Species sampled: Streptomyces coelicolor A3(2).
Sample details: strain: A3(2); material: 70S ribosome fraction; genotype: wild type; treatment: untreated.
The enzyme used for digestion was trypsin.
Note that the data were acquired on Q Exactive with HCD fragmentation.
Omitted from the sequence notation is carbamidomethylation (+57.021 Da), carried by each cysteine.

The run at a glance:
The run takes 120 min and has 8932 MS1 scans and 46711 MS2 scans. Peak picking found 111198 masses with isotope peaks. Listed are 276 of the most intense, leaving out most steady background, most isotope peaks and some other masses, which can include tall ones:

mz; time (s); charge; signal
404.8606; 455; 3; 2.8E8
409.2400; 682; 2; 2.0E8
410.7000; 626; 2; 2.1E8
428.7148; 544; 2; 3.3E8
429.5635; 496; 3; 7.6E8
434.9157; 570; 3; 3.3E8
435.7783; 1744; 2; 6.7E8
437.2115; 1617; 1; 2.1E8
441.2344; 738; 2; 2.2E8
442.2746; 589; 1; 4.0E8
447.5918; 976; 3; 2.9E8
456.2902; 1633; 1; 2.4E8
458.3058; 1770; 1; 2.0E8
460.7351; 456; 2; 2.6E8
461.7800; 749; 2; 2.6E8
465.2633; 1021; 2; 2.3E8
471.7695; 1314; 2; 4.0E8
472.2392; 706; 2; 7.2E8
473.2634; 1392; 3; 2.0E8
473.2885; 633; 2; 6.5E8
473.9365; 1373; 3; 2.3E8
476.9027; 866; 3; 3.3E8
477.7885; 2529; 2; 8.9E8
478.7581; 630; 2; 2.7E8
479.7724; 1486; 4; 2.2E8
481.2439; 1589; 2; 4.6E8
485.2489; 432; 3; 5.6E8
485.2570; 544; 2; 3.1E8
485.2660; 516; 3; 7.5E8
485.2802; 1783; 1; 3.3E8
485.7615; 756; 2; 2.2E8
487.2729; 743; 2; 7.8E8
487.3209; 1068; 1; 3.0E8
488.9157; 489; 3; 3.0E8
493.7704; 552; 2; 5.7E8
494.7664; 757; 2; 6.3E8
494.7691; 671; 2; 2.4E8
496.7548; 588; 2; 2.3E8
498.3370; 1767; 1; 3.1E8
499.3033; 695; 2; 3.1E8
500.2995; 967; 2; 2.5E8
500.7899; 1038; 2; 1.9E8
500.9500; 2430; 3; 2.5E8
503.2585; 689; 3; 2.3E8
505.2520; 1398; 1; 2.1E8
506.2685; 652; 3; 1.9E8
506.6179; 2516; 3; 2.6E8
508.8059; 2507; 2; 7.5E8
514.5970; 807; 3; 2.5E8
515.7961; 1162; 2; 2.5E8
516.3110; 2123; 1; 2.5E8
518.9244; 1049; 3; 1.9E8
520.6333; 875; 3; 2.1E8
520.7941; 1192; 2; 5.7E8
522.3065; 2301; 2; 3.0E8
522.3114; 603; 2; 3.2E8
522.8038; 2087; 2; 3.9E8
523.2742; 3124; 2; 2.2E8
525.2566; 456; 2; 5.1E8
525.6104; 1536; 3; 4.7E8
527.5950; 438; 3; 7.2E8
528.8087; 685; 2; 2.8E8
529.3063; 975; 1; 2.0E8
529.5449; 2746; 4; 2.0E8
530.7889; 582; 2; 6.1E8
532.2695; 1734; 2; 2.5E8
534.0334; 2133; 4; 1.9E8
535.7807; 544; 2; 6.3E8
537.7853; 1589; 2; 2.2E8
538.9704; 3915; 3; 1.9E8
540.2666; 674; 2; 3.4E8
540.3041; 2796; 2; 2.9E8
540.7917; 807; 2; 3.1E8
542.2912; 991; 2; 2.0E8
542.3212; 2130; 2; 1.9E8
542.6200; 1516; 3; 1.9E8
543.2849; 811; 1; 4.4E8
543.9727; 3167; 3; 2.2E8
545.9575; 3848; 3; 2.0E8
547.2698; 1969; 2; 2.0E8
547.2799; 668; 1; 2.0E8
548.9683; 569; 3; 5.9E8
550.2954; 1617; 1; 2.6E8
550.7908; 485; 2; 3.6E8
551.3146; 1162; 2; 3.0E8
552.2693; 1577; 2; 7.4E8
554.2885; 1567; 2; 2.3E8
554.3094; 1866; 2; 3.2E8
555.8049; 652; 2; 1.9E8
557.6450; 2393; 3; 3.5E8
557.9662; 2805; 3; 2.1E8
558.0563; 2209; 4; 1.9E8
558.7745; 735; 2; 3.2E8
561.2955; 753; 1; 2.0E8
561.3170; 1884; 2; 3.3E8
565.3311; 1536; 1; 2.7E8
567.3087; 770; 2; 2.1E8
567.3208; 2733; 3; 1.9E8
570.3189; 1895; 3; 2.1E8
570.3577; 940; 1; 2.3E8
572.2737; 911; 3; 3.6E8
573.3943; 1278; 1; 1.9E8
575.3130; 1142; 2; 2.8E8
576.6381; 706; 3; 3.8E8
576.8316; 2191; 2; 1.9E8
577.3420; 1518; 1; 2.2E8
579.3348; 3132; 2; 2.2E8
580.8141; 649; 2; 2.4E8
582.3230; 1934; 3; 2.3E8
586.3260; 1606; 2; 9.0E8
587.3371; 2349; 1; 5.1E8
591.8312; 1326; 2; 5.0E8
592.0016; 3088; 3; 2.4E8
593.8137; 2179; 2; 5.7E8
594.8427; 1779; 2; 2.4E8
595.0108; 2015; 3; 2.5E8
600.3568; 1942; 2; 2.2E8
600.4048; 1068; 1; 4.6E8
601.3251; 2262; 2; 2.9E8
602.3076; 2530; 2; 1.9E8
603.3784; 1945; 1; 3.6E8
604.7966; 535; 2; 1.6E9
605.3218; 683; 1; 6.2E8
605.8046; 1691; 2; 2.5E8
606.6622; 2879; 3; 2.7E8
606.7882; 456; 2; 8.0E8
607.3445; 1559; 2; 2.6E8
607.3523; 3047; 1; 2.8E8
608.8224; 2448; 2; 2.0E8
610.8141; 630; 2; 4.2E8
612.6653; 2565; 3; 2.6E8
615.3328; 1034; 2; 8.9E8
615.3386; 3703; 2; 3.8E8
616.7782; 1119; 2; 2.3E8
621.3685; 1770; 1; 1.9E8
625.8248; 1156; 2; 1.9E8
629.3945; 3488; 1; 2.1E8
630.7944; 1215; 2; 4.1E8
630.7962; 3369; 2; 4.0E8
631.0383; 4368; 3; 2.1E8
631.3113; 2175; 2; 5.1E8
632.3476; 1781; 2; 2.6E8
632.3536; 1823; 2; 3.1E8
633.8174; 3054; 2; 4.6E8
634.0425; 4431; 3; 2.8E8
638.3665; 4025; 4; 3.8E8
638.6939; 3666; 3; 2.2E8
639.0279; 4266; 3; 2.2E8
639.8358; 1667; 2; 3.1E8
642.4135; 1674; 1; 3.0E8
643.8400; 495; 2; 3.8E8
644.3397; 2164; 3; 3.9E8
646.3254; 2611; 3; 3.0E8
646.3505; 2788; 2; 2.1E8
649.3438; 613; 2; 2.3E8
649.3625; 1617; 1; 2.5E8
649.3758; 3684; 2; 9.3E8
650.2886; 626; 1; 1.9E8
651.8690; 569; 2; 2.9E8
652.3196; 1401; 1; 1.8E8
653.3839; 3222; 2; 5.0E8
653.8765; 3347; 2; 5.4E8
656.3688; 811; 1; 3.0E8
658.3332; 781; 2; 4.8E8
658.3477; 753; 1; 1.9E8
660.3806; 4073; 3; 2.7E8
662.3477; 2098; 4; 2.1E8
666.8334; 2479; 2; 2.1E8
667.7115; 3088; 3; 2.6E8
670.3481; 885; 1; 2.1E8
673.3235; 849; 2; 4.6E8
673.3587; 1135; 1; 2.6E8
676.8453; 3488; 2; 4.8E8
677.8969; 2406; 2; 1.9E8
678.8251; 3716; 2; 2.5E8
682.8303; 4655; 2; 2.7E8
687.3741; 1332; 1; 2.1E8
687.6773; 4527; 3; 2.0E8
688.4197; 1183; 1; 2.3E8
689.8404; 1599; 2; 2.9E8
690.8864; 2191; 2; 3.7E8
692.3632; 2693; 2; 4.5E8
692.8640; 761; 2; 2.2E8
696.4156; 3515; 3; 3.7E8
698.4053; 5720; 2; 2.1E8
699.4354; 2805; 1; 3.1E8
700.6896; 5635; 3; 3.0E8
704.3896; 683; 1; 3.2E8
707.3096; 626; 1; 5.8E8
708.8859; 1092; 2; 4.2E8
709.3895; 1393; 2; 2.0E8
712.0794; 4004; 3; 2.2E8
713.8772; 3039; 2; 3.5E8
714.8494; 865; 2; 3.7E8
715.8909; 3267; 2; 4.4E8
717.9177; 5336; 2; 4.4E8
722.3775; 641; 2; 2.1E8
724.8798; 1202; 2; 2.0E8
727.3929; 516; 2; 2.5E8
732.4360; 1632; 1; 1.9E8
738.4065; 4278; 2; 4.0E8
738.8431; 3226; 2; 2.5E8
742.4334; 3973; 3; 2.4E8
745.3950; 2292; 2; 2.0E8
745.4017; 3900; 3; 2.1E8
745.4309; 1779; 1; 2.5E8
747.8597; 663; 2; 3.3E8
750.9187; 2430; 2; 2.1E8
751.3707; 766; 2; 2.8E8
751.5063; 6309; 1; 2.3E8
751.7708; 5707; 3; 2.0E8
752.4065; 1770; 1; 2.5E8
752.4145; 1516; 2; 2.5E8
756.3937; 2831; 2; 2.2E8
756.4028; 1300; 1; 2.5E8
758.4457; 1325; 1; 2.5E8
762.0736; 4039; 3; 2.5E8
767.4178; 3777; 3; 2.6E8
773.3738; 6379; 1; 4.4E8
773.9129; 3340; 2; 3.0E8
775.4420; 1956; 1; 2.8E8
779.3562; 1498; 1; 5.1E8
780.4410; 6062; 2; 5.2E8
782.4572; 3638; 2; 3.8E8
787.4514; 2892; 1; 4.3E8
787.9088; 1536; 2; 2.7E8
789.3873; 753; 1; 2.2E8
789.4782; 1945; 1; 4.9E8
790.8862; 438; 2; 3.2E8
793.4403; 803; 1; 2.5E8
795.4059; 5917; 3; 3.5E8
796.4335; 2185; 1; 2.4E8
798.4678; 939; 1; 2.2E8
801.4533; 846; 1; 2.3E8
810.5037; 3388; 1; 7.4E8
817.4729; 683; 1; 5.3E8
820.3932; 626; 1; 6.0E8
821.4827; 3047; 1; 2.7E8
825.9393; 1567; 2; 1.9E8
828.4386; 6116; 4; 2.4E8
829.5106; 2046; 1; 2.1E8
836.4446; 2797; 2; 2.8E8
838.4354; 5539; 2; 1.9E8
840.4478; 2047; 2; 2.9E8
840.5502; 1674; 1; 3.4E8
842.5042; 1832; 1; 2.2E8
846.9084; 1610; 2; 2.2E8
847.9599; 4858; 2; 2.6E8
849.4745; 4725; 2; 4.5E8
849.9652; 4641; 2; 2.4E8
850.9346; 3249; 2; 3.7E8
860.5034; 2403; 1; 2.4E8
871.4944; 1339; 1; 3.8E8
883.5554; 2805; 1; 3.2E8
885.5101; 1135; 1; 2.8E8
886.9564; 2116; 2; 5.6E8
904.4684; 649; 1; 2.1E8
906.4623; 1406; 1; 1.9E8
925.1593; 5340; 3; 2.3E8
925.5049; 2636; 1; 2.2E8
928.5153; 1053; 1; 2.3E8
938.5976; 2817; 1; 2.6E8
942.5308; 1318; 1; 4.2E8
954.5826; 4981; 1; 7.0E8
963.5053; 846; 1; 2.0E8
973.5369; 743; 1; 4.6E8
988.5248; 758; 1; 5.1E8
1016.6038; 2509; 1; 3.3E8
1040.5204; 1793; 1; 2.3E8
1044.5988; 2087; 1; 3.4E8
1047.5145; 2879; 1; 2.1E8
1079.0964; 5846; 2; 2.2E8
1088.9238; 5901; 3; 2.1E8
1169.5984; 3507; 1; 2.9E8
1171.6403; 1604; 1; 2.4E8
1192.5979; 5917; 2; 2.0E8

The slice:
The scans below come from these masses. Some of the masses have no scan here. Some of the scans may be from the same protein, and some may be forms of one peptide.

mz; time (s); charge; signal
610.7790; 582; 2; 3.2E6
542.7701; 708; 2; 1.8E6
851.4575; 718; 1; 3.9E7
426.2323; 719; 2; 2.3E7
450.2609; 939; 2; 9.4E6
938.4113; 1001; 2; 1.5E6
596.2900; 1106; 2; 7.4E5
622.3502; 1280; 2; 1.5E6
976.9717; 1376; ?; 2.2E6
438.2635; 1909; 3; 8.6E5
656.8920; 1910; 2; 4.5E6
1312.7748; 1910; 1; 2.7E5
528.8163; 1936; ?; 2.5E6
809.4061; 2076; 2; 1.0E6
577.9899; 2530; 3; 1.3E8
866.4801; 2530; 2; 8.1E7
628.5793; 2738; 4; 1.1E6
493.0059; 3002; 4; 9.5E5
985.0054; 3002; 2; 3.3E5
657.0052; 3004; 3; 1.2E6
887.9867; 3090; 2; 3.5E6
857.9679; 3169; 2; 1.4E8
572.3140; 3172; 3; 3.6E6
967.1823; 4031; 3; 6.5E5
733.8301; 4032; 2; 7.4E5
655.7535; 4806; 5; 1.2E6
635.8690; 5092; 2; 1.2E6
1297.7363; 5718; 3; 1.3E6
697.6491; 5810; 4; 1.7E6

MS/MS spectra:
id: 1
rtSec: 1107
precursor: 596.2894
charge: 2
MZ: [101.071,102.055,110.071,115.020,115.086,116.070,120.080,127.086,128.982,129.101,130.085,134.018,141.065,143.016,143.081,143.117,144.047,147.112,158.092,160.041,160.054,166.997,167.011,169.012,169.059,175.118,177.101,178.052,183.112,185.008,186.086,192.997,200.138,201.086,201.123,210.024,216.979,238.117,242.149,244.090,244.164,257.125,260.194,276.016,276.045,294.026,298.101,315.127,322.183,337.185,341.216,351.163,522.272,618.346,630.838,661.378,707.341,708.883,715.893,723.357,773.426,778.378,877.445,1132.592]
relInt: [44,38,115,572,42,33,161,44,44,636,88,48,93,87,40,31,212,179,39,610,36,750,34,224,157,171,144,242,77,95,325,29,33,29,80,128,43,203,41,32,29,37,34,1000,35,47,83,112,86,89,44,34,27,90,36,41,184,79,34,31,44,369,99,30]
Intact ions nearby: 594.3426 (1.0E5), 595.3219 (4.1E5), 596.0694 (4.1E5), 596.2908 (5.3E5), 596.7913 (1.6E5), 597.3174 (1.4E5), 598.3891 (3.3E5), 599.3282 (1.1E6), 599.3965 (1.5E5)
Identified fragments: {"175.12": "y1", "322.18": "y2", "707.34": "y6", "778.38": "y7", "877.45": "y8", "186.09": "b2", "315.13": "b3", "169.06": "b2-NH3", "298.10": "b3-NH3", "158.09": "a2", "101.07": "Imm-Q", "102.06": "Imm-E", "120.08": "Imm-F"}
Potential peptides:
* ANEVAGQAEFR (prob. 99%)
From: Ribosomal RNA large subunit methyltransferase G (rlmG, Q9K3L9)

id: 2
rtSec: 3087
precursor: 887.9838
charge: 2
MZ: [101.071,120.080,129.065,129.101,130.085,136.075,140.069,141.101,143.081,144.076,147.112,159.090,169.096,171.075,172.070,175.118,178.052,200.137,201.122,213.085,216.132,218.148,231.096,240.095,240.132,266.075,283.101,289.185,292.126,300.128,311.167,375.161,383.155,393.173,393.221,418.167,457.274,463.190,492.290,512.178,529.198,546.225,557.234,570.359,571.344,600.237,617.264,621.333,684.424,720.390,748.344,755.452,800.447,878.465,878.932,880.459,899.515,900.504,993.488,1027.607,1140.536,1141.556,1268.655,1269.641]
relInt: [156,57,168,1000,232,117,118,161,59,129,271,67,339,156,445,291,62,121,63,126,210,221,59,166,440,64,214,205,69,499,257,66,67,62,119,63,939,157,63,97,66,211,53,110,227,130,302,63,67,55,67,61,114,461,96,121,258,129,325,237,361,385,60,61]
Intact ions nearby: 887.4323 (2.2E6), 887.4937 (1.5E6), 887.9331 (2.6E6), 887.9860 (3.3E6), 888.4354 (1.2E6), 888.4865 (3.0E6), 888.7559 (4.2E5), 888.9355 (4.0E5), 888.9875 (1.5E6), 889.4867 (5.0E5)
Identified fragments: {"147.11": "y1", "218.15": "y2", "289.19": "y3", "457.27": "y5", "570.36": "y6", "800.45": "y8", "899.52": "y9", "1027.61": "y10", "172.07": "b1", "300.13": "b2", "463.19": "b3", "129.10": "y1-H2O", "130.09": "y1-NH3", "200.14": "y2-H2O", "201.12": "y2-NH3", "283.10": "b2-NH3", "546.23": "b4-H2O", "617.26": "b5-H2O", "144.08": "a1", "240.13": "int. PAA", "311.17": "int. PAAA", "375.16": "int. QYT-H2O", "393.17": "int. QYT", "101.07": "Imm-Q", "136.08": "Imm-Y"}
Potential peptides:
* [Carbamyl]-QQYTAIKVTEIPAAAK (prob. 90%)
From: Large ribosomal subunit protein bL21 (rplU, Q9L1I0)

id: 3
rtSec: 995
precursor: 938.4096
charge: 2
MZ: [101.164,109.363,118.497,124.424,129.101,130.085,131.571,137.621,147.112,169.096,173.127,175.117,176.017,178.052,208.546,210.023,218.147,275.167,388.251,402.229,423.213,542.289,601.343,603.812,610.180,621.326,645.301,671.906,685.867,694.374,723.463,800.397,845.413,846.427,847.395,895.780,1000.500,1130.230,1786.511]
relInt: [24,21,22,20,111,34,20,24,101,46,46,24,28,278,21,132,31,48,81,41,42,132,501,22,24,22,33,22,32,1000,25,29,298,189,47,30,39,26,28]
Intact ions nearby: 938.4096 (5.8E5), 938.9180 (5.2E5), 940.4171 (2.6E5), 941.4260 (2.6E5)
Identified fragments: none
Potential peptides: no peptide assigned

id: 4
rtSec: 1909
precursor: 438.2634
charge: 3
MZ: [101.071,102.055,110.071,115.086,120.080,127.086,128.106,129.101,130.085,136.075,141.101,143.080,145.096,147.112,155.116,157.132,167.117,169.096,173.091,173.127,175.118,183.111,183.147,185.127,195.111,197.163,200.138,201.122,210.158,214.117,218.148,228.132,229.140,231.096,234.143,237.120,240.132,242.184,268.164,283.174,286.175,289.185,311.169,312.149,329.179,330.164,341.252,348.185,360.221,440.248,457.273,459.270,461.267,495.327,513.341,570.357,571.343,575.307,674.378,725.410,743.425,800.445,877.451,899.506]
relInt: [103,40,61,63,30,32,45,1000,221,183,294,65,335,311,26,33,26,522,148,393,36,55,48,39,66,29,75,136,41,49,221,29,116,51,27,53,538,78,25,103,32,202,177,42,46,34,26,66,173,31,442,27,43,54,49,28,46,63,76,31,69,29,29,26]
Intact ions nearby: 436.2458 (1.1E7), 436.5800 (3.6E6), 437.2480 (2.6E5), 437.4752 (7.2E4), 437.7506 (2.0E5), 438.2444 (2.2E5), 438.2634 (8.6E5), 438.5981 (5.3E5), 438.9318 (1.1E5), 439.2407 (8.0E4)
Relative to scan 2, this peptide measures about 462.18 Da lighter. Recurring here: that scan's y1, y2, y3, y5, y6, y8 and y9.
Identified fragments: {"147.11": "y1", "218.15": "y2", "289.19": "y3", "145.10": "y3++", "360.22": "y4", "457.27": "y5", "229.14": "y5++", "570.36": "y6", "800.45": "y8", "899.51": "y9", "173.09": "b2", "286.18": "b3", "513.34": "b5", "743.43": "b7", "129.10": "y1-H2O", "130.09": "y1-NH3", "200.14": "y2-H2O", "201.12": "y2-NH3", "440.25": "y5-NH3", "268.16": "b3-H2O", "495.33": "b5-H2O", "725.41": "b7-H2O", "214.12": "int. AAA", "240.13": "int. PAA", "311.17": "int. PAAA", "330.16": "int. VTE", "341.25": "int. IKV", "102.06": "Imm-E"}
Potential peptides:
* TAIKVTEIPAAAK (prob. 99%)
From: Large ribosomal subunit protein bL21 (rplU, Q9L1I0)

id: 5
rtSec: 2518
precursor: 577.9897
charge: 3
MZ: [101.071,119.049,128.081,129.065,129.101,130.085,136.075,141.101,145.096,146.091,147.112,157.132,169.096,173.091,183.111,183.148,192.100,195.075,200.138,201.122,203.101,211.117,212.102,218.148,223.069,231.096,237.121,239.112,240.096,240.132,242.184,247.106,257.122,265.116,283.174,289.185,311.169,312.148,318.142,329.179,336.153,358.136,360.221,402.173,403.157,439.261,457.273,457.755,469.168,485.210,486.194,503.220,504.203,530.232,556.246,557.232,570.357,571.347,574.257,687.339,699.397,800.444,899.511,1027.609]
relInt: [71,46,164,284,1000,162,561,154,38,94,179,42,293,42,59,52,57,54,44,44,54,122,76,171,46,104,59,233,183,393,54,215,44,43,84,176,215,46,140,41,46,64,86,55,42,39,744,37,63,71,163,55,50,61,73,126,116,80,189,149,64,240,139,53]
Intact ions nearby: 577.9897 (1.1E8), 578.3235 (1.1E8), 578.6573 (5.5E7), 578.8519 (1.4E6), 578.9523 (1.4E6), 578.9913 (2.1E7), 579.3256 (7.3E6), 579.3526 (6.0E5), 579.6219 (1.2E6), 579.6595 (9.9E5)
Compared with scan 2, this peptide measures about 43.01 Da lighter. Recurring here: scan 2's y1, y2, y3, y5, y6, y8, y9 and y10. Moved by the same mass: that scan's b2 to 257.12.
Identified fragments: {"147.11": "y1", "218.15": "y2", "289.19": "y3", "145.10": "y3++", "360.22": "y4", "457.27": "y5", "570.36": "y6", "699.40": "y7", "800.44": "y8", "899.51": "y9", "1027.61": "y10", "257.12": "b2", "129.10": "y1-H2O", "130.09": "y1-NH3", "200.14": "y2-H2O", "201.12": "y2-NH3", "239.11": "b2-H2O", "240.10": "b2-NH3", "402.17": "b3-H2O", "403.16": "b3-NH3", "503.22": "b4-H2O", "504.20": "b4-NH3", "574.26": "b5-H2O", "687.34": "b6-H2O", "457.76": "b8-H2O++", "101.07": "a1", "141.10": "int. PA-CO", "169.10": "int. PA", "173.09": "int. TA", "203.10": "int. TE-CO", "231.10": "int. TE", "237.12": "int. YT-CO", "240.13": "int. PAA", "242.18": "int. IK", "247.11": "int. YT-H2O", "265.12": "int. YT", "311.17": "int. PAAA", "318.14": "int. YTA-H2O", "336.15": "int. YTA", "136.08": "Imm-Y"}
Potential peptides:
* QQYTAIKVTEIPAAAK (prob. 99%)
From: Large ribosomal subunit protein bL21 (rplU, Q9L1I0)

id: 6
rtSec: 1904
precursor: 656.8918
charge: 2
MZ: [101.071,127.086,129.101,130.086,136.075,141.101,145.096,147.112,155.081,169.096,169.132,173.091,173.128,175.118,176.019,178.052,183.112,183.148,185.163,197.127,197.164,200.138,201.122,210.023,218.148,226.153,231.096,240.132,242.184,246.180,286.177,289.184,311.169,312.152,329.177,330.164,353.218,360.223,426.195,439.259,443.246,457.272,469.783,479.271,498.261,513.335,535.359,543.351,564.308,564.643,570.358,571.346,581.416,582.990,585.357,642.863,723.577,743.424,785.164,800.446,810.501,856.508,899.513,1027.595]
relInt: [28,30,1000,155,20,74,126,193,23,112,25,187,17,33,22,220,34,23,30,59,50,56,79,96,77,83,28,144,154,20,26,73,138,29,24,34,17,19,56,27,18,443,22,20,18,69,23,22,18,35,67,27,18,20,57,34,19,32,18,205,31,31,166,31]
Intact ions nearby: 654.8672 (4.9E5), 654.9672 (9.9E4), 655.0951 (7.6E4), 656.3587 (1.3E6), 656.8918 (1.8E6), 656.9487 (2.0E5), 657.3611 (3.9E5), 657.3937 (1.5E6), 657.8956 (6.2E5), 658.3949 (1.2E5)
Same neutral mass as scan 4, at another charge and at about the same time. Shared peaks include that scan's y1, y2, y3, y4, y5, y6, y8 and y9.
Identified fragments: {"147.11": "y1", "218.15": "y2", "289.18": "y3", "360.22": "y4", "457.27": "y5", "570.36": "y6", "800.45": "y8", "899.51": "y9", "173.09": "b2", "286.18": "b3", "513.34": "b5", "743.42": "b7", "856.51": "b8", "129.10": "y1-H2O", "130.09": "y1-NH3", "200.14": "y2-H2O", "201.12": "y2-NH3", "155.08": "b2-H2O", "145.10": "a2", "240.13": "int. PAA", "311.17": "int. PAAA", "312.15": "int. VTE-H2O", "330.16": "int. VTE", "353.22": "int. IPAA", "443.25": "int. VTEI"}
Potential peptides:
* TAIKVTEIPAAAK (prob. 99%)
From: Large ribosomal subunit protein bL21 (rplU, Q9L1I0)

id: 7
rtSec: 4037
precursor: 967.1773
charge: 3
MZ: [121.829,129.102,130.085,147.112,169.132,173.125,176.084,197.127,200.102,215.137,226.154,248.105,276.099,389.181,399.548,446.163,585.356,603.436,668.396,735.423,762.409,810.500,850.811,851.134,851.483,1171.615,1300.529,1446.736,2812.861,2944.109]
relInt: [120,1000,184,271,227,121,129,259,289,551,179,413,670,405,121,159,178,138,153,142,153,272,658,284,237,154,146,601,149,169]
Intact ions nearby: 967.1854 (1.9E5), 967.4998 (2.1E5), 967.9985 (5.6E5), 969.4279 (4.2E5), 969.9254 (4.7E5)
Identified fragments: none
Potential peptides: unknown

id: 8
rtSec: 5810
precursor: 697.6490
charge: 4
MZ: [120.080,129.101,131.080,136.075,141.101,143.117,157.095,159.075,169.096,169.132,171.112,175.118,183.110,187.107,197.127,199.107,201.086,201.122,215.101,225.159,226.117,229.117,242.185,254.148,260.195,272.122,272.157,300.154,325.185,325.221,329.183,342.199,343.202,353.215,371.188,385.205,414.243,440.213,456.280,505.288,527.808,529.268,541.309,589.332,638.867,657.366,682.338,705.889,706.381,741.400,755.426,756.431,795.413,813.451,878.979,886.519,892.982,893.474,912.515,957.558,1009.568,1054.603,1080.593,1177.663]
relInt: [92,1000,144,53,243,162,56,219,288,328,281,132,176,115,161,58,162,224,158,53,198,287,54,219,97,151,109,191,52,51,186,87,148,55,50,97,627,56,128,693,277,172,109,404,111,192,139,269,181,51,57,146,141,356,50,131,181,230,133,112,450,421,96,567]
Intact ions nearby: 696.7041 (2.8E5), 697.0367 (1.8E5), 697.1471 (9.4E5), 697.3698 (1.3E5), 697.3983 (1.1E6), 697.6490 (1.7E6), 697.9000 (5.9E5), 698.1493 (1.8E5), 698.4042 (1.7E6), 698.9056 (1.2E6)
Identified fragments: {"175.12": "y1", "343.20": "y3", "414.24": "y4", "529.27": "y5", "657.37": "y6", "756.43": "y7", "813.45": "y8", "912.52": "y9", "1009.57": "y10", "505.29": "y10++", "1177.66": "y12", "589.33": "y12++", "638.87": "y13++", "159.08": "b2", "272.16": "b3", "329.18": "b4", "755.43": "b8", "254.15": "b3-H2O", "131.08": "a2", "272.12": "int. GVD", "300.15": "int. VAE", "325.19": "int. APVG", "342.20": "int. LLD", "353.22": "int. PVGV", "371.19": "int. GVDV", "385.21": "int. LGVD", "456.28": "int. LDKV"}
Potential peptides:
* TGLGVDVLLDKVVAEVPAPVGVKDAPAR as its M+2 isotope (prob. 99%)
From: Elongation factor 4 (lepA, Q9RDC9)

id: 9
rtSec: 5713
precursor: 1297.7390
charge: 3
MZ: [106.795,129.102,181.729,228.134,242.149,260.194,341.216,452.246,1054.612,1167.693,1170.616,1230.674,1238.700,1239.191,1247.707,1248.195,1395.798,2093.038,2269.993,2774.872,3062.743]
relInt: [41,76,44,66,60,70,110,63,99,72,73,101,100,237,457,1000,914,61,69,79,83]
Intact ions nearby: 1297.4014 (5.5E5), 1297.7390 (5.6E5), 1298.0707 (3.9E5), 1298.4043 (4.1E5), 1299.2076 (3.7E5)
Identified fragments: none
Potential peptides: unidentified

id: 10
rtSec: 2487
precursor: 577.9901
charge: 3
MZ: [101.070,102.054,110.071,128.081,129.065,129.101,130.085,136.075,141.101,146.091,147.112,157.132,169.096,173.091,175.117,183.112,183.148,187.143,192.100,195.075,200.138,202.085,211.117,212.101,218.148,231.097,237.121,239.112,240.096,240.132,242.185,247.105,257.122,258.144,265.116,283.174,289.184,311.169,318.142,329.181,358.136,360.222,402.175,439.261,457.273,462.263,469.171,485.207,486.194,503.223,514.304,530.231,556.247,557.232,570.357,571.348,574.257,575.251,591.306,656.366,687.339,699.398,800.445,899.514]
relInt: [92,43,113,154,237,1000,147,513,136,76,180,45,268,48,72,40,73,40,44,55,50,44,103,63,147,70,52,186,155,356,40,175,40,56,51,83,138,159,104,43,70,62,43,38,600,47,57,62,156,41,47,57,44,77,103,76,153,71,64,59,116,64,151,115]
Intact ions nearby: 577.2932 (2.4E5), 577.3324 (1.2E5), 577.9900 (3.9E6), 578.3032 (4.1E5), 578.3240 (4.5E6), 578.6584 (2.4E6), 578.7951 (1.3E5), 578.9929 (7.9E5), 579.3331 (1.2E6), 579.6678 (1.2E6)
Same precursor as scan 5. Recurring here: that scan's y2, y3, y4, y5, y6, y7, y8 and y9.
Identified fragments: {"147.11": "y1", "218.15": "y2", "289.18": "y3", "360.22": "y4", "457.27": "y5", "570.36": "y6", "699.40": "y7", "800.45": "y8", "899.51": "y9", "514.30": "y10++", "257.12": "b2", "129.10": "y1-H2O", "130.09": "y1-NH3", "200.14": "y2-H2O", "239.11": "b2-H2O", "240.10": "b2-NH3", "402.18": "b3-H2O", "503.22": "b4-H2O", "574.26": "b5-H2O", "687.34": "b6-H2O", "101.07": "a1", "141.10": "int. PA-CO", "169.10": "int. PA", "173.09": "int. TA", "231.10": "int. TE", "237.12": "int. YT-CO", "240.13": "int. PAA", "242.19": "int. IK", "247.11": "int. YT-H2O", "265.12": "int. YT", "311.17": "int. PAAA", "102.05": "Imm-E", "136.08": "Imm-Y"}
Potential peptides:
* QQYTAIKVTEIPAAAK (prob. 99%)
From: Large ribosomal subunit protein bL21 (rplU, Q9L1I0)

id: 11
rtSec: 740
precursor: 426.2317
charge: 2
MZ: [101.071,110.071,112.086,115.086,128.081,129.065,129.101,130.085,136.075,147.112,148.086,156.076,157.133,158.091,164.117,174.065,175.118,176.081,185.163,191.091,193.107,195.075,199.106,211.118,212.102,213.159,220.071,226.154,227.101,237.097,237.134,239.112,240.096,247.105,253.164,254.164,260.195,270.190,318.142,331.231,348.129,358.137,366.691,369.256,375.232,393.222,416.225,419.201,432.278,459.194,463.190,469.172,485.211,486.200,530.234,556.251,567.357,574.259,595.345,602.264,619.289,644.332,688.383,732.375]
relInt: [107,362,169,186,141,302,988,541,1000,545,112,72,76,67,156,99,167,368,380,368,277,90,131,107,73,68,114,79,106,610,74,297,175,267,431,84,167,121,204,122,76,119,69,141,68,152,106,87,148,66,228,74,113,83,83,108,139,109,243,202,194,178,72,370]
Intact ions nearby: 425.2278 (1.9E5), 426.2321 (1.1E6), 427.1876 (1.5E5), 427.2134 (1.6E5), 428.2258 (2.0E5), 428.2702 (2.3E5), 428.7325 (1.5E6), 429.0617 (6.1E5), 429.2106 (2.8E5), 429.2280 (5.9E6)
Identified fragments: {"147.11": "y1", "260.20": "y2", "331.23": "y3", "432.28": "y4", "595.35": "y5", "129.10": "y1-H2O", "130.09": "y1-NH3", "239.11": "b2-H2O", "240.10": "b2-NH3", "574.26": "b5-H2O", "101.07": "a1", "136.08": "Imm-Y"}
Potential peptides:
* QQYTAIK (prob. 99%)
From: Large ribosomal subunit protein bL21 (rplU, Q9L1I0)

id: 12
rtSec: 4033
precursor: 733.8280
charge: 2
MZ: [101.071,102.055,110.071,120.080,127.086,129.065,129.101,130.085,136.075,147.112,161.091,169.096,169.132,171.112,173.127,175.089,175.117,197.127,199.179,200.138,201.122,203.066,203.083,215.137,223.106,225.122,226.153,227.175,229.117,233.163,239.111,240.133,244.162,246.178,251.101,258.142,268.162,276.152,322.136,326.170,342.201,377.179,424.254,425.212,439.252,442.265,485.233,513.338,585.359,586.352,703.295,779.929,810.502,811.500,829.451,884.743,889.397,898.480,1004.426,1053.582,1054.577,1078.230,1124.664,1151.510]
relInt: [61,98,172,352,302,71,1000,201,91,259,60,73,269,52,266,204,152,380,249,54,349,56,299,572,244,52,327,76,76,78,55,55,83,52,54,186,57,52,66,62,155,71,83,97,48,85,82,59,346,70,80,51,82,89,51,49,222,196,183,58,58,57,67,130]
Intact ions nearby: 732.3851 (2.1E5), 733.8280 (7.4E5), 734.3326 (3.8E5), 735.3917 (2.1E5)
Identified fragments: {"175.12": "y1", "425.21": "y3", "703.30": "y5", "889.40": "y7", "1004.43": "y8", "1151.51": "y9", "203.08": "b2", "175.09": "a2", "120.08": "Imm-F", "136.08": "Imm-Y"}
Potential peptides:
* AMIFDSVYDSYR (prob. 99%)
From: Elongation factor 4 (lepA, Q9RDC9)

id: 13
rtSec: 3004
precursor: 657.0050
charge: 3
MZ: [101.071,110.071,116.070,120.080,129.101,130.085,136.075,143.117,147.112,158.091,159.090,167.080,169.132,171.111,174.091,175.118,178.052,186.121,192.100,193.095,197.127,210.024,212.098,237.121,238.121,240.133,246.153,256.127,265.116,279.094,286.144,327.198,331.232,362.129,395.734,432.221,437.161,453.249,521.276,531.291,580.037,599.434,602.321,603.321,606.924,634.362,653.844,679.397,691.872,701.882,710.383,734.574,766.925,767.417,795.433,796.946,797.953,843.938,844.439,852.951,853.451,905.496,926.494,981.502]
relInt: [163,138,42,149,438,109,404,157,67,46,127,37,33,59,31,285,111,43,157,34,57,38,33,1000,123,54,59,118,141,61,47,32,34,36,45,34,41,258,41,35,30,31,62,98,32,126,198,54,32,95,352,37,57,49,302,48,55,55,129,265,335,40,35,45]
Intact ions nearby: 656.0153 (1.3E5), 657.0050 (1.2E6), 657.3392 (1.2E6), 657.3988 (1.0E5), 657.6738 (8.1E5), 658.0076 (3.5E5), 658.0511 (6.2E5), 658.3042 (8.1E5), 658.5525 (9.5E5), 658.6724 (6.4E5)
Identified fragments: {"175.12": "y1", "521.28": "y4", "634.36": "y5", "395.73": "y6++", "905.50": "y7", "453.25": "y7++", "603.32": "y10++", "653.84": "y11++", "710.38": "y12++", "766.93": "y13++", "795.43": "y14++", "852.95": "y15++", "265.12": "b2", "437.16": "b4", "158.09": "y1-NH3", "286.14": "y2-NH3", "701.88": "y12-NH3++", "843.94": "y15-H2O++", "844.44": "y15-NH3++", "362.13": "b3-H2O", "237.12": "a2", "143.12": "int. GI-CO", "171.11": "int. GI", "186.12": "int. GK", "279.09": "int. YD", "101.07": "Imm-Q", "120.08": "Imm-F", "136.08": "Imm-Y", "853.45": "y15++ iso1"}
Potential peptides:
* TYDGILTGKDDRLAFQR (prob. 99%)
From: Peptidoglycan D,D-transpeptidase PbpA (SCO4013, Q9ADP3)

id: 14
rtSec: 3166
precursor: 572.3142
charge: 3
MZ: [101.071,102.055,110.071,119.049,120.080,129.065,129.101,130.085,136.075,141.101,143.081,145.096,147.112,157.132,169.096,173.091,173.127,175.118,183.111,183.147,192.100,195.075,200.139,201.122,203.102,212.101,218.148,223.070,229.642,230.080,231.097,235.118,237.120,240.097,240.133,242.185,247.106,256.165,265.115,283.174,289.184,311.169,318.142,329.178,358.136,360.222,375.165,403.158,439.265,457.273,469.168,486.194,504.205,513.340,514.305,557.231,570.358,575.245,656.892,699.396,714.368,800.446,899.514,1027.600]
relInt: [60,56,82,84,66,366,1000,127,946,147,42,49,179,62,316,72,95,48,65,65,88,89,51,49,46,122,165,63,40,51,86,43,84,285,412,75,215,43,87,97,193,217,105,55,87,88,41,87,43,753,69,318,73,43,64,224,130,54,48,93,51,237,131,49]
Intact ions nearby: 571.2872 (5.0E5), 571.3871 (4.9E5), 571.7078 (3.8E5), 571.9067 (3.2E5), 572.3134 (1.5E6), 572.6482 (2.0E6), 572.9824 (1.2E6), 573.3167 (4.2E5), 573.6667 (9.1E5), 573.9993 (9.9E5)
Relative to scan 5, this peptide measures about 17.03 Da lighter. Shared peaks include scan 5's y3++, y4, y5, y6, y7, y8, y9 and y10. Shifted by that mass: scan 5's b2 to 240.10.
Identified fragments: {"147.11": "y1", "218.15": "y2", "289.18": "y3", "145.10": "y3++", "360.22": "y4", "457.27": "y5", "570.36": "y6", "699.40": "y7", "800.45": "y8", "899.51": "y9", "1027.60": "y10", "514.31": "y10++", "656.89": "y13++", "240.10": "b2", "403.16": "b3", "504.21": "b4", "575.25": "b5", "129.10": "y1-H2O", "130.09": "y1-NH3", "200.14": "y2-H2O", "201.12": "y2-NH3", "223.07": "b2-NH3", "486.19": "b4-H2O", "557.23": "b5-H2O", "212.10": "a2", "375.17": "a3", "141.10": "int. PA-CO", "143.08": "int. AA", "169.10": "int. PA", "173.09": "int. TA", "203.10": "int. TE-CO", "231.10": "int. TE", "237.12": "int. YT-CO", "240.13": "int. PAA", "242.19": "int. IK", "247.11": "int. YT-H2O", "265.12": "int. YT", "311.17": "int. PAAA", "101.07": "Imm-Q", "102.06": "Imm-E", "136.08": "Imm-Y"}
Potential peptides:
* [Gln->pyro-Glu]-QQYTAIKVTEIPAAAK (prob. 99%)
From: Large ribosomal subunit protein bL21 (rplU, Q9L1I0)

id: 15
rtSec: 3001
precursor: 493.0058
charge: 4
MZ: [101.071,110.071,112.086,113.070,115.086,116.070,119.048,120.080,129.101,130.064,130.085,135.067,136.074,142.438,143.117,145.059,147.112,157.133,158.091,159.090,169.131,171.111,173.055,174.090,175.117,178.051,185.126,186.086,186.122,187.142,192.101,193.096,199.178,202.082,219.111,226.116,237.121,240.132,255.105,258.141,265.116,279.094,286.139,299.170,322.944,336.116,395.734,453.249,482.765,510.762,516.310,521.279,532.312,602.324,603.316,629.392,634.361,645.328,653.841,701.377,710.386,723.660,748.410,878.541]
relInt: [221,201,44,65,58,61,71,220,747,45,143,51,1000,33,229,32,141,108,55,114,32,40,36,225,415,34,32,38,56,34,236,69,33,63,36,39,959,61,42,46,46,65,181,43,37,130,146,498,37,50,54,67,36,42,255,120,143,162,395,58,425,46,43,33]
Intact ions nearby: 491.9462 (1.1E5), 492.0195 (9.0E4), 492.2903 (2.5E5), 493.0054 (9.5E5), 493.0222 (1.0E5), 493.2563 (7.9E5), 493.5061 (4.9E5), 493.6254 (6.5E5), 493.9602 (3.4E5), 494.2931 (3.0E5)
The same neutral mass as scan 13, in a different charge state and at about the same time. Recurring here: that scan's y1, y4, y5, y6++, y7++, y10++, y11++ and y12++.
Identified fragments: {"175.12": "y1", "521.28": "y4", "634.36": "y5", "395.73": "y6++", "453.25": "y7++", "510.76": "y8++", "603.32": "y10++", "653.84": "y11++", "710.39": "y12++", "265.12": "b2", "158.09": "y1-NH3", "701.38": "y12-H2O++", "237.12": "a2", "143.12": "int. GI-CO", "145.06": "int. DG-CO", "157.13": "int. LA-CO", "171.11": "int. GI", "173.06": "int. DG", "185.13": "int. LA", "186.12": "int. GK", "219.11": "int. AF", "279.09": "int. YD", "286.14": "int. DGI", "336.12": "int. YDG", "101.07": "Imm-Q", "112.09": "Imm-R-NH3", "120.08": "Imm-F", "136.07": "Imm-Y"}
Potential peptides:
* TYDGILTGKDDRLAFQR (prob. 99%)
From: Peptidoglycan D,D-transpeptidase PbpA (SCO4013, Q9ADP3)

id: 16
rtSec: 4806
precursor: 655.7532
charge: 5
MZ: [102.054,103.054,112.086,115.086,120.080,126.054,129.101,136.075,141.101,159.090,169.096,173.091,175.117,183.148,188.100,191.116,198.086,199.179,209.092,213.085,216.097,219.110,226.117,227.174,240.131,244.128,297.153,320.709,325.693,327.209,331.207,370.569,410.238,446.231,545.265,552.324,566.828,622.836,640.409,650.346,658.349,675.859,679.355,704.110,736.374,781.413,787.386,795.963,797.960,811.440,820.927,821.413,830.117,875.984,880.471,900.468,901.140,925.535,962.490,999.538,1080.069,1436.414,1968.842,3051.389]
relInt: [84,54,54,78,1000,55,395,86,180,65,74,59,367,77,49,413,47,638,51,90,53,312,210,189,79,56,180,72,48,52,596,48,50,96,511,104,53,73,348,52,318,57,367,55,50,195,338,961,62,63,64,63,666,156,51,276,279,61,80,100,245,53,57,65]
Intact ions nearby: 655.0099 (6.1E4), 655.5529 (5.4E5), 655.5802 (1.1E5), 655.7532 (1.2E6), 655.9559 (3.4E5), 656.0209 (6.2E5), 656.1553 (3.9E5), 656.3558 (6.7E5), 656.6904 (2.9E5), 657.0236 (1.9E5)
Identified fragments: {"175.12": "y1", "331.21": "y3", "446.23": "y4", "679.36": "y12++", "820.93": "y14++", "830.12": "y22+++", "227.17": "b2", "199.18": "a2", "102.05": "Imm-E", "112.09": "Imm-R-NH3", "120.08": "Imm-F", "136.08": "Imm-Y", "159.09": "Imm-W"}
Potential peptides:
* LIFAEPDPALKRPANPWPLGYRLPDDVGR as its M+1 isotope (prob. 80%)
* LIFAEPDPALKRPAN[Deamidated]PWPLGYRLPDDVGR (prob. 10%)
From: Ribosomal RNA large subunit methyltransferase G (rlmG, Q9K3L9)

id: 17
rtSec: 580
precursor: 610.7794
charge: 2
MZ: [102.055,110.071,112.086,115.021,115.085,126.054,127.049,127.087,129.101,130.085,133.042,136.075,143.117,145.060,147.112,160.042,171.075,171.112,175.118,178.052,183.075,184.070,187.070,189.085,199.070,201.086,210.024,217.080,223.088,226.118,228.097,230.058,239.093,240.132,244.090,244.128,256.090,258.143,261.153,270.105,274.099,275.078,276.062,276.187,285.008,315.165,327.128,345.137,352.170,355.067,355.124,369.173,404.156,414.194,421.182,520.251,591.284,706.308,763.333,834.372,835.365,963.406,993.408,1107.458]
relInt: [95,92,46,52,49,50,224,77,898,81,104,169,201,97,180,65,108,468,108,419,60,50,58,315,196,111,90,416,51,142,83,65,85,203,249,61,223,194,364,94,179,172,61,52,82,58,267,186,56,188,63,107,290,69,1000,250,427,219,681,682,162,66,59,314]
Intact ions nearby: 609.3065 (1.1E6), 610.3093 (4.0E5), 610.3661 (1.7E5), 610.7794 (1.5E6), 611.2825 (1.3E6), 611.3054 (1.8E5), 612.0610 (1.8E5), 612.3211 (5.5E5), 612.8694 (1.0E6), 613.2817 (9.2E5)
Identified fragments: {"147.11": "y1", "261.15": "y2", "421.18": "y3", "520.25": "y4", "591.28": "y5", "706.31": "y6", "763.33": "y7", "834.37": "y8", "963.41": "y9", "1107.46": "y11", "171.11": "b2", "258.14": "b3", "129.10": "y1-H2O", "130.09": "y1-NH3", "244.13": "y2-NH3", "404.16": "y3-NH3", "240.13": "b3-H2O", "369.17": "b4-H2O", "143.12": "a2", "127.05": "int. GS-H2O", "145.06": "int. GS", "183.08": "int. EA-H2O", "187.07": "int. DA", "189.09": "int. SE-CO", "199.07": "int. SE-H2O", "201.09": "int. EA", "217.08": "int. SE", "244.09": "int. AGD", "256.09": "int. GSE-H2O", "274.10": "int. GSE", "275.08": "int. CN", "345.14": "int. GSEA", "102.06": "Imm-E", "133.04": "Imm-C(cam)"}
Potential peptides:
* IGSEAGDAVCNK (prob. 99%)
From: Peptidoglycan D,D-transpeptidase PbpA (SCO4013, Q9ADP3)

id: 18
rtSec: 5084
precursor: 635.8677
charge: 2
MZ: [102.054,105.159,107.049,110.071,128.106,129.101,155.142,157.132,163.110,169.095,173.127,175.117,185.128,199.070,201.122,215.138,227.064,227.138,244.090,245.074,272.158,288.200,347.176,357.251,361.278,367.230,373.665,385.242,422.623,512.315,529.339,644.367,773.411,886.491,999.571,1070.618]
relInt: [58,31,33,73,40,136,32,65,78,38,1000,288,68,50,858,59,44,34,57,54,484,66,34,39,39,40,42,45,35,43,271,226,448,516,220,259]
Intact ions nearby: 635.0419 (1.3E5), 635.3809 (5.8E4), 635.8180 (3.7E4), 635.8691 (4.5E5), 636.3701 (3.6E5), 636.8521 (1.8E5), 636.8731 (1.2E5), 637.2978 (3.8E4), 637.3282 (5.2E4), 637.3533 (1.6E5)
Identified fragments: {"175.12": "y1", "288.20": "y2", "529.34": "y4", "644.37": "y5", "773.41": "y6", "886.49": "y7", "999.57": "y8", "1070.62": "y9", "201.12": "b2", "272.16": "b3", "385.24": "b4", "512.32": "y4-NH3", "367.23": "b4-H2O", "173.13": "a2", "157.13": "int. LA-CO", "185.13": "int. LA", "227.06": "int. ED-H2O", "244.09": "int. DQ", "245.07": "int. ED", "102.05": "Imm-E"}
Potential peptides:
* SLALLEDQLLR (prob. 99%)
From: Ribosomal RNA large subunit methyltransferase G (rlmG, Q9K3L9)

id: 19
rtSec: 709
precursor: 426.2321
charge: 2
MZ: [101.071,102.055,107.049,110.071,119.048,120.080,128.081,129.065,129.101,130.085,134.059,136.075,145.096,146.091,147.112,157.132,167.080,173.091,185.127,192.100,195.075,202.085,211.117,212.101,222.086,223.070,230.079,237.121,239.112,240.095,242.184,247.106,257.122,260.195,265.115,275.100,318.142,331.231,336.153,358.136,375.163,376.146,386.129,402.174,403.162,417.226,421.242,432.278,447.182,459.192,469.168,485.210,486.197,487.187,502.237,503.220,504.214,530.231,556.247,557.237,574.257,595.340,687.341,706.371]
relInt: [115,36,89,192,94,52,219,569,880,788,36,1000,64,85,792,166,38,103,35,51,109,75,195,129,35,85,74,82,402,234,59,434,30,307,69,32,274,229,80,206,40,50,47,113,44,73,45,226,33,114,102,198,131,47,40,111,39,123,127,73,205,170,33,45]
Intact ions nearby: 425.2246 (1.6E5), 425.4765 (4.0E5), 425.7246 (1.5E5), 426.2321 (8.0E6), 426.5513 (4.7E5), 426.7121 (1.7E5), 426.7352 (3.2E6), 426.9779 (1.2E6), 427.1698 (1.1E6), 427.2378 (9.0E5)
Same precursor as scan 11. Recurring here: scan 11's y1, y2, y3, y4 and y5.
Identified fragments: {"147.11": "y1", "260.20": "y2", "331.23": "y3", "432.28": "y4", "595.34": "y5", "257.12": "b2", "129.10": "y1-H2O", "130.09": "y1-NH3", "242.18": "y2-H2O", "706.37": "y6-NH3", "239.11": "b2-H2O", "240.10": "b2-NH3", "402.17": "b3-H2O", "403.16": "b3-NH3", "503.22": "b4-H2O", "574.26": "b5-H2O", "687.34": "b6-H2O", "101.07": "a1", "417.23": "p-H2O++", "145.10": "int. TA-CO", "157.13": "int. AI-CO", "173.09": "int. TA", "185.13": "int. AI", "237.12": "int. YT-CO", "247.11": "int. YT-H2O", "265.12": "int. YT", "318.14": "int. YTA-H2O", "336.15": "int. YTA", "136.08": "Imm-Y"}
Potential peptides:
* QQYTAIK (prob. 99%)
From: Large ribosomal subunit protein bL21 (rplU, Q9L1I0)

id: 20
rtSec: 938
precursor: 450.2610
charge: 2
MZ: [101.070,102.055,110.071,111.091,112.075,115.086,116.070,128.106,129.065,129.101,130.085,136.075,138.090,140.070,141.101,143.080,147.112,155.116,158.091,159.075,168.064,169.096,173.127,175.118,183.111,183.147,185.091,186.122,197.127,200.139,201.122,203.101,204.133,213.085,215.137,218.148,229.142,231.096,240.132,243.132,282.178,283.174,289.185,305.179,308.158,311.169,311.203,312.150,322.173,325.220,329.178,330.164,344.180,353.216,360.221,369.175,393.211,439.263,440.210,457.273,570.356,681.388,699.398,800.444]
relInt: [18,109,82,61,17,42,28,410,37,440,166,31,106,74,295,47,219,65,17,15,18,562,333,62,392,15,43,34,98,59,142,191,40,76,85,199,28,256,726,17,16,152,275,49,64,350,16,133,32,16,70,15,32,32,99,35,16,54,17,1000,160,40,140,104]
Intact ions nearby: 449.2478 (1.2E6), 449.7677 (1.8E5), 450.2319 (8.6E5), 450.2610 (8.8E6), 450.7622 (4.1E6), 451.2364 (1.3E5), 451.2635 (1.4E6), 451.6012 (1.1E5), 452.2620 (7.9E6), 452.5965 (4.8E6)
Relative to scan 4, the neutral mass is about 413.26 Da lighter. Shared peaks include scan 4's y1, y2, y3, y4, y5, y5++, y6 and y8. Shifted by that mass: that scan's b7 to 330.16 (b3 here).
Identified fragments: {"147.11": "y1", "218.15": "y2", "289.19": "y3", "360.22": "y4", "457.27": "y5", "229.14": "y5++", "570.36": "y6", "699.40": "y7", "800.44": "y8", "201.12": "b2", "330.16": "b3", "129.10": "y1-H2O", "130.09": "y1-NH3", "200.14": "y2-H2O", "681.39": "y7-H2O", "183.11": "b2-H2O", "312.15": "b3-H2O", "173.13": "a2", "115.09": "int. AA-CO", "141.10": "int. PA-CO", "143.08": "int. AA", "169.10": "int. PA", "203.10": "int. TE-CO", "213.09": "int. TE-H2O", "215.14": "int. EI-CO", "231.10": "int. TE", "240.13": "int. PAA", "243.13": "int. EI", "282.18": "int. IPA", "311.17": "int. PAAA", "344.18": "int. TEI", "353.22": "int. IPAA", "102.06": "Imm-E"}
Potential peptides:
* VTEIPAAAK (prob. 99%)
From: Large ribosomal subunit protein bL21 (rplU, Q9L1I0)

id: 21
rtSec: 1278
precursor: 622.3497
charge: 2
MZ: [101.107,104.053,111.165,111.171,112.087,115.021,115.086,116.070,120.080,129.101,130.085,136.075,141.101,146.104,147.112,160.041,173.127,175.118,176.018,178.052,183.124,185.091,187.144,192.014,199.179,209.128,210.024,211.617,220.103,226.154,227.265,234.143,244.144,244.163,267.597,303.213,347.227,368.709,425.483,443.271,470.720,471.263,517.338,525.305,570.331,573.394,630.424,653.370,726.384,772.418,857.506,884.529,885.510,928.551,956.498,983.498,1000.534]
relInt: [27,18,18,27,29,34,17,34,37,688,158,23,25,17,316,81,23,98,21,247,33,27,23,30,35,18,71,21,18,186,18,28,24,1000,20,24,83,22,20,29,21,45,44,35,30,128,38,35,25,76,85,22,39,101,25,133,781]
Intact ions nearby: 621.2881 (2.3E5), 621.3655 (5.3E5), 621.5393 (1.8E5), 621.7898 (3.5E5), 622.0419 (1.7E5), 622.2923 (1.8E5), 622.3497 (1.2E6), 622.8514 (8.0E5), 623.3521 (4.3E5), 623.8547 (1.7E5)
Identified fragments: {"147.11": "y1", "244.16": "y2", "471.26": "b5", "570.33": "b6", "772.42": "b8", "885.51": "b9", "1000.53": "b10", "129.10": "y1-H2O", "130.09": "y1-NH3", "226.15": "y2-H2O", "653.37": "b7-H2O", "983.50": "b10-NH3", "443.27": "a5", "101.11": "Imm-K", "112.09": "Imm-R-NH3"}
Potential peptides:
* RAGSVVTTIDPK (prob. 99%)
From: Peptidoglycan D,D-transpeptidase PbpA (SCO4013, Q9ADP3)

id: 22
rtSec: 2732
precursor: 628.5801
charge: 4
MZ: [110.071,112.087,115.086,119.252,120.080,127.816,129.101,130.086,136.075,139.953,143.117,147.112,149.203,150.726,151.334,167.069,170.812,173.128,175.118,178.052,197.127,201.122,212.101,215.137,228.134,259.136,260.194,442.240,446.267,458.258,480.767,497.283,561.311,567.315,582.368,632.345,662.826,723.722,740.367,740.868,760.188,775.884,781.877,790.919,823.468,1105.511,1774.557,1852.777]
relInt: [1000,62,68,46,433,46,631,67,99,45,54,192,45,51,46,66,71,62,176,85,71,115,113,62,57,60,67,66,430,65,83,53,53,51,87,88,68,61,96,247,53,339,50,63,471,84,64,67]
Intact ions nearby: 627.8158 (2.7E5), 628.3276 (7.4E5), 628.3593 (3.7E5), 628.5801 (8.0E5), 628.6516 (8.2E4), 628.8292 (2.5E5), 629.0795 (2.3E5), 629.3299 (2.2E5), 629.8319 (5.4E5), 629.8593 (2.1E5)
Identified fragments: {"175.12": "y1", "446.27": "y4", "740.37": "y13++", "775.88": "y14++", "201.12": "b2", "823.47": "b8", "480.77": "b9++", "259.14": "y2-NH3", "173.13": "a2", "197.13": "int. PV", "228.13": "int. AGV", "110.07": "Imm-H", "112.09": "Imm-R-NH3", "120.08": "Imm-F", "740.87": "y13++ iso1"}
Potential peptides:
* LSGRPVVNHAGVFCADRLDIGTR as its M+1 isotope (prob. 90%)
From: Ribosomal RNA large subunit methyltransferase G (rlmG, Q9K3L9)

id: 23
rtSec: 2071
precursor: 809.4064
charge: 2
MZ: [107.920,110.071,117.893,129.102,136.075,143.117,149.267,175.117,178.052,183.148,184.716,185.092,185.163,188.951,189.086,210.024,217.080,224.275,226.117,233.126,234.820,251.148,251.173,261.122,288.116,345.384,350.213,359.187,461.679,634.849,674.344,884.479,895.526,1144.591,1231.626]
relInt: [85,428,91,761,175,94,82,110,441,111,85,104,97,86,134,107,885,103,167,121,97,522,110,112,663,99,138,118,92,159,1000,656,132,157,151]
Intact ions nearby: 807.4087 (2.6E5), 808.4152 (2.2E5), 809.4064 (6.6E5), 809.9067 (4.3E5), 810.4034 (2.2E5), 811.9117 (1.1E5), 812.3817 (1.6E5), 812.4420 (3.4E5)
Identified fragments: {"674.34": "y6", "884.48": "y8", "1144.59": "y10", "1231.63": "y11", "217.08": "b2", "288.12": "b3", "129.10": "y1-H2O", "189.09": "a2", "185.09": "int. SP", "226.12": "int. PQ", "233.13": "int. PY-CO", "261.12": "int. PY", "136.08": "Imm-Y"}
Potential peptides:
* TDAVSPYPLPQSTNK (prob. 90%)
From: Peptidoglycan D,D-transpeptidase PbpA (SCO4013, Q9ADP3)

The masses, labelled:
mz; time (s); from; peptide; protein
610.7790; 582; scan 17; IGSEAGDAVCNK; Peptidoglycan D,D-transpeptidase PbpA (Q9ADP3)
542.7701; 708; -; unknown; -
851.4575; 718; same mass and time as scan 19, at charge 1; QQYTAIK; rplU
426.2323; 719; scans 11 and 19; QQYTAIK; rplU
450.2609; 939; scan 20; VTEIPAAAK; rplU
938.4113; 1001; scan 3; unknown; -
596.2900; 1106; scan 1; ANEVAGQAEFR; rlmG
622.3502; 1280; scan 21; RAGSVVTTIDPK; Peptidoglycan D,D-transpeptidase PbpA (Q9ADP3)
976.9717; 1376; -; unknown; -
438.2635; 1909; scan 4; TAIKVTEIPAAAK; rplU
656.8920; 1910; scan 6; TAIKVTEIPAAAK; rplU
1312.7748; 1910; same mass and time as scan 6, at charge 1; TAIKVTEIPAAAK; rplU
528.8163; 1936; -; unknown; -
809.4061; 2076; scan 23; TDAVSPYPLPQSTNK; Peptidoglycan D,D-transpeptidase PbpA (Q9ADP3)
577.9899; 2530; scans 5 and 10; QQYTAIKVTEIPAAAK; rplU
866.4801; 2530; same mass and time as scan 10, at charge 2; QQYTAIKVTEIPAAAK; rplU
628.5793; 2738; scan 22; LSGRPVVNHAGVFCADRLDIGTR as its M+1 isotope; rlmG
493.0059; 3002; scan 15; TYDGILTGKDDRLAFQR; Peptidoglycan D,D-transpeptidase PbpA (Q9ADP3)
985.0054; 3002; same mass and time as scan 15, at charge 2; TYDGILTGKDDRLAFQR; Peptidoglycan D,D-transpeptidase PbpA (Q9ADP3)
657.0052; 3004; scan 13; TYDGILTGKDDRLAFQR; Peptidoglycan D,D-transpeptidase PbpA (Q9ADP3)
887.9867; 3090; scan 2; [Carbamyl]-QQYTAIKVTEIPAAAK; rplU
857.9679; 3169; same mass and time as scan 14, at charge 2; [Gln->pyro-Glu]-QQYTAIKVTEIPAAAK; rplU
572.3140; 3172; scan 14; [Gln->pyro-Glu]-QQYTAIKVTEIPAAAK; rplU
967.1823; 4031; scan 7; unknown; -
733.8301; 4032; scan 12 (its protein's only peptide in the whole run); AMIFDSVYDSYR; lepA (rests on one peptide)
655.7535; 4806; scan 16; LIFAEPDPALKRPANPWPLGYRLPDDVGR as its M+1 isotope (uncertain); rlmG
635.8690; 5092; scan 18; SLALLEDQLLR; rlmG
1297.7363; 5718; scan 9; unknown; -
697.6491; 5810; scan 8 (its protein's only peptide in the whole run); TGLGVDVLLDKVVAEVPAPVGVKDAPAR as its M+2 isotope; lepA (rests on one peptide)

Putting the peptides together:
- Scans 1, 16, 18 and 22: 4 peptides of Ribosomal RNA large subunit methyltransferase G (rlmG, Q9K3L9). These scans cover residues 115-125, 171-222 and 279-289 of its 377 residues.
- Scans 2, 4, 5, 6, 10, 11, 14, 19 and 20: 4 peptides of Large ribosomal subunit protein bL21 (rplU, Q9L1I0). These scans cover residues 91-106 of its 106 residues.
- Scans 8 and 12: 2 peptides of Elongation factor 4 (lepA, Q9RDC9). These scans cover residues 182-221 of its 622 residues.
- Scans 13, 15, 17, 21 and 23: 4 peptides of Peptidoglycan D,D-transpeptidase PbpA (SCO4013, Q9ADP3). These scans cover residues 104-120, 131-142 and 243-269 of its 495 residues.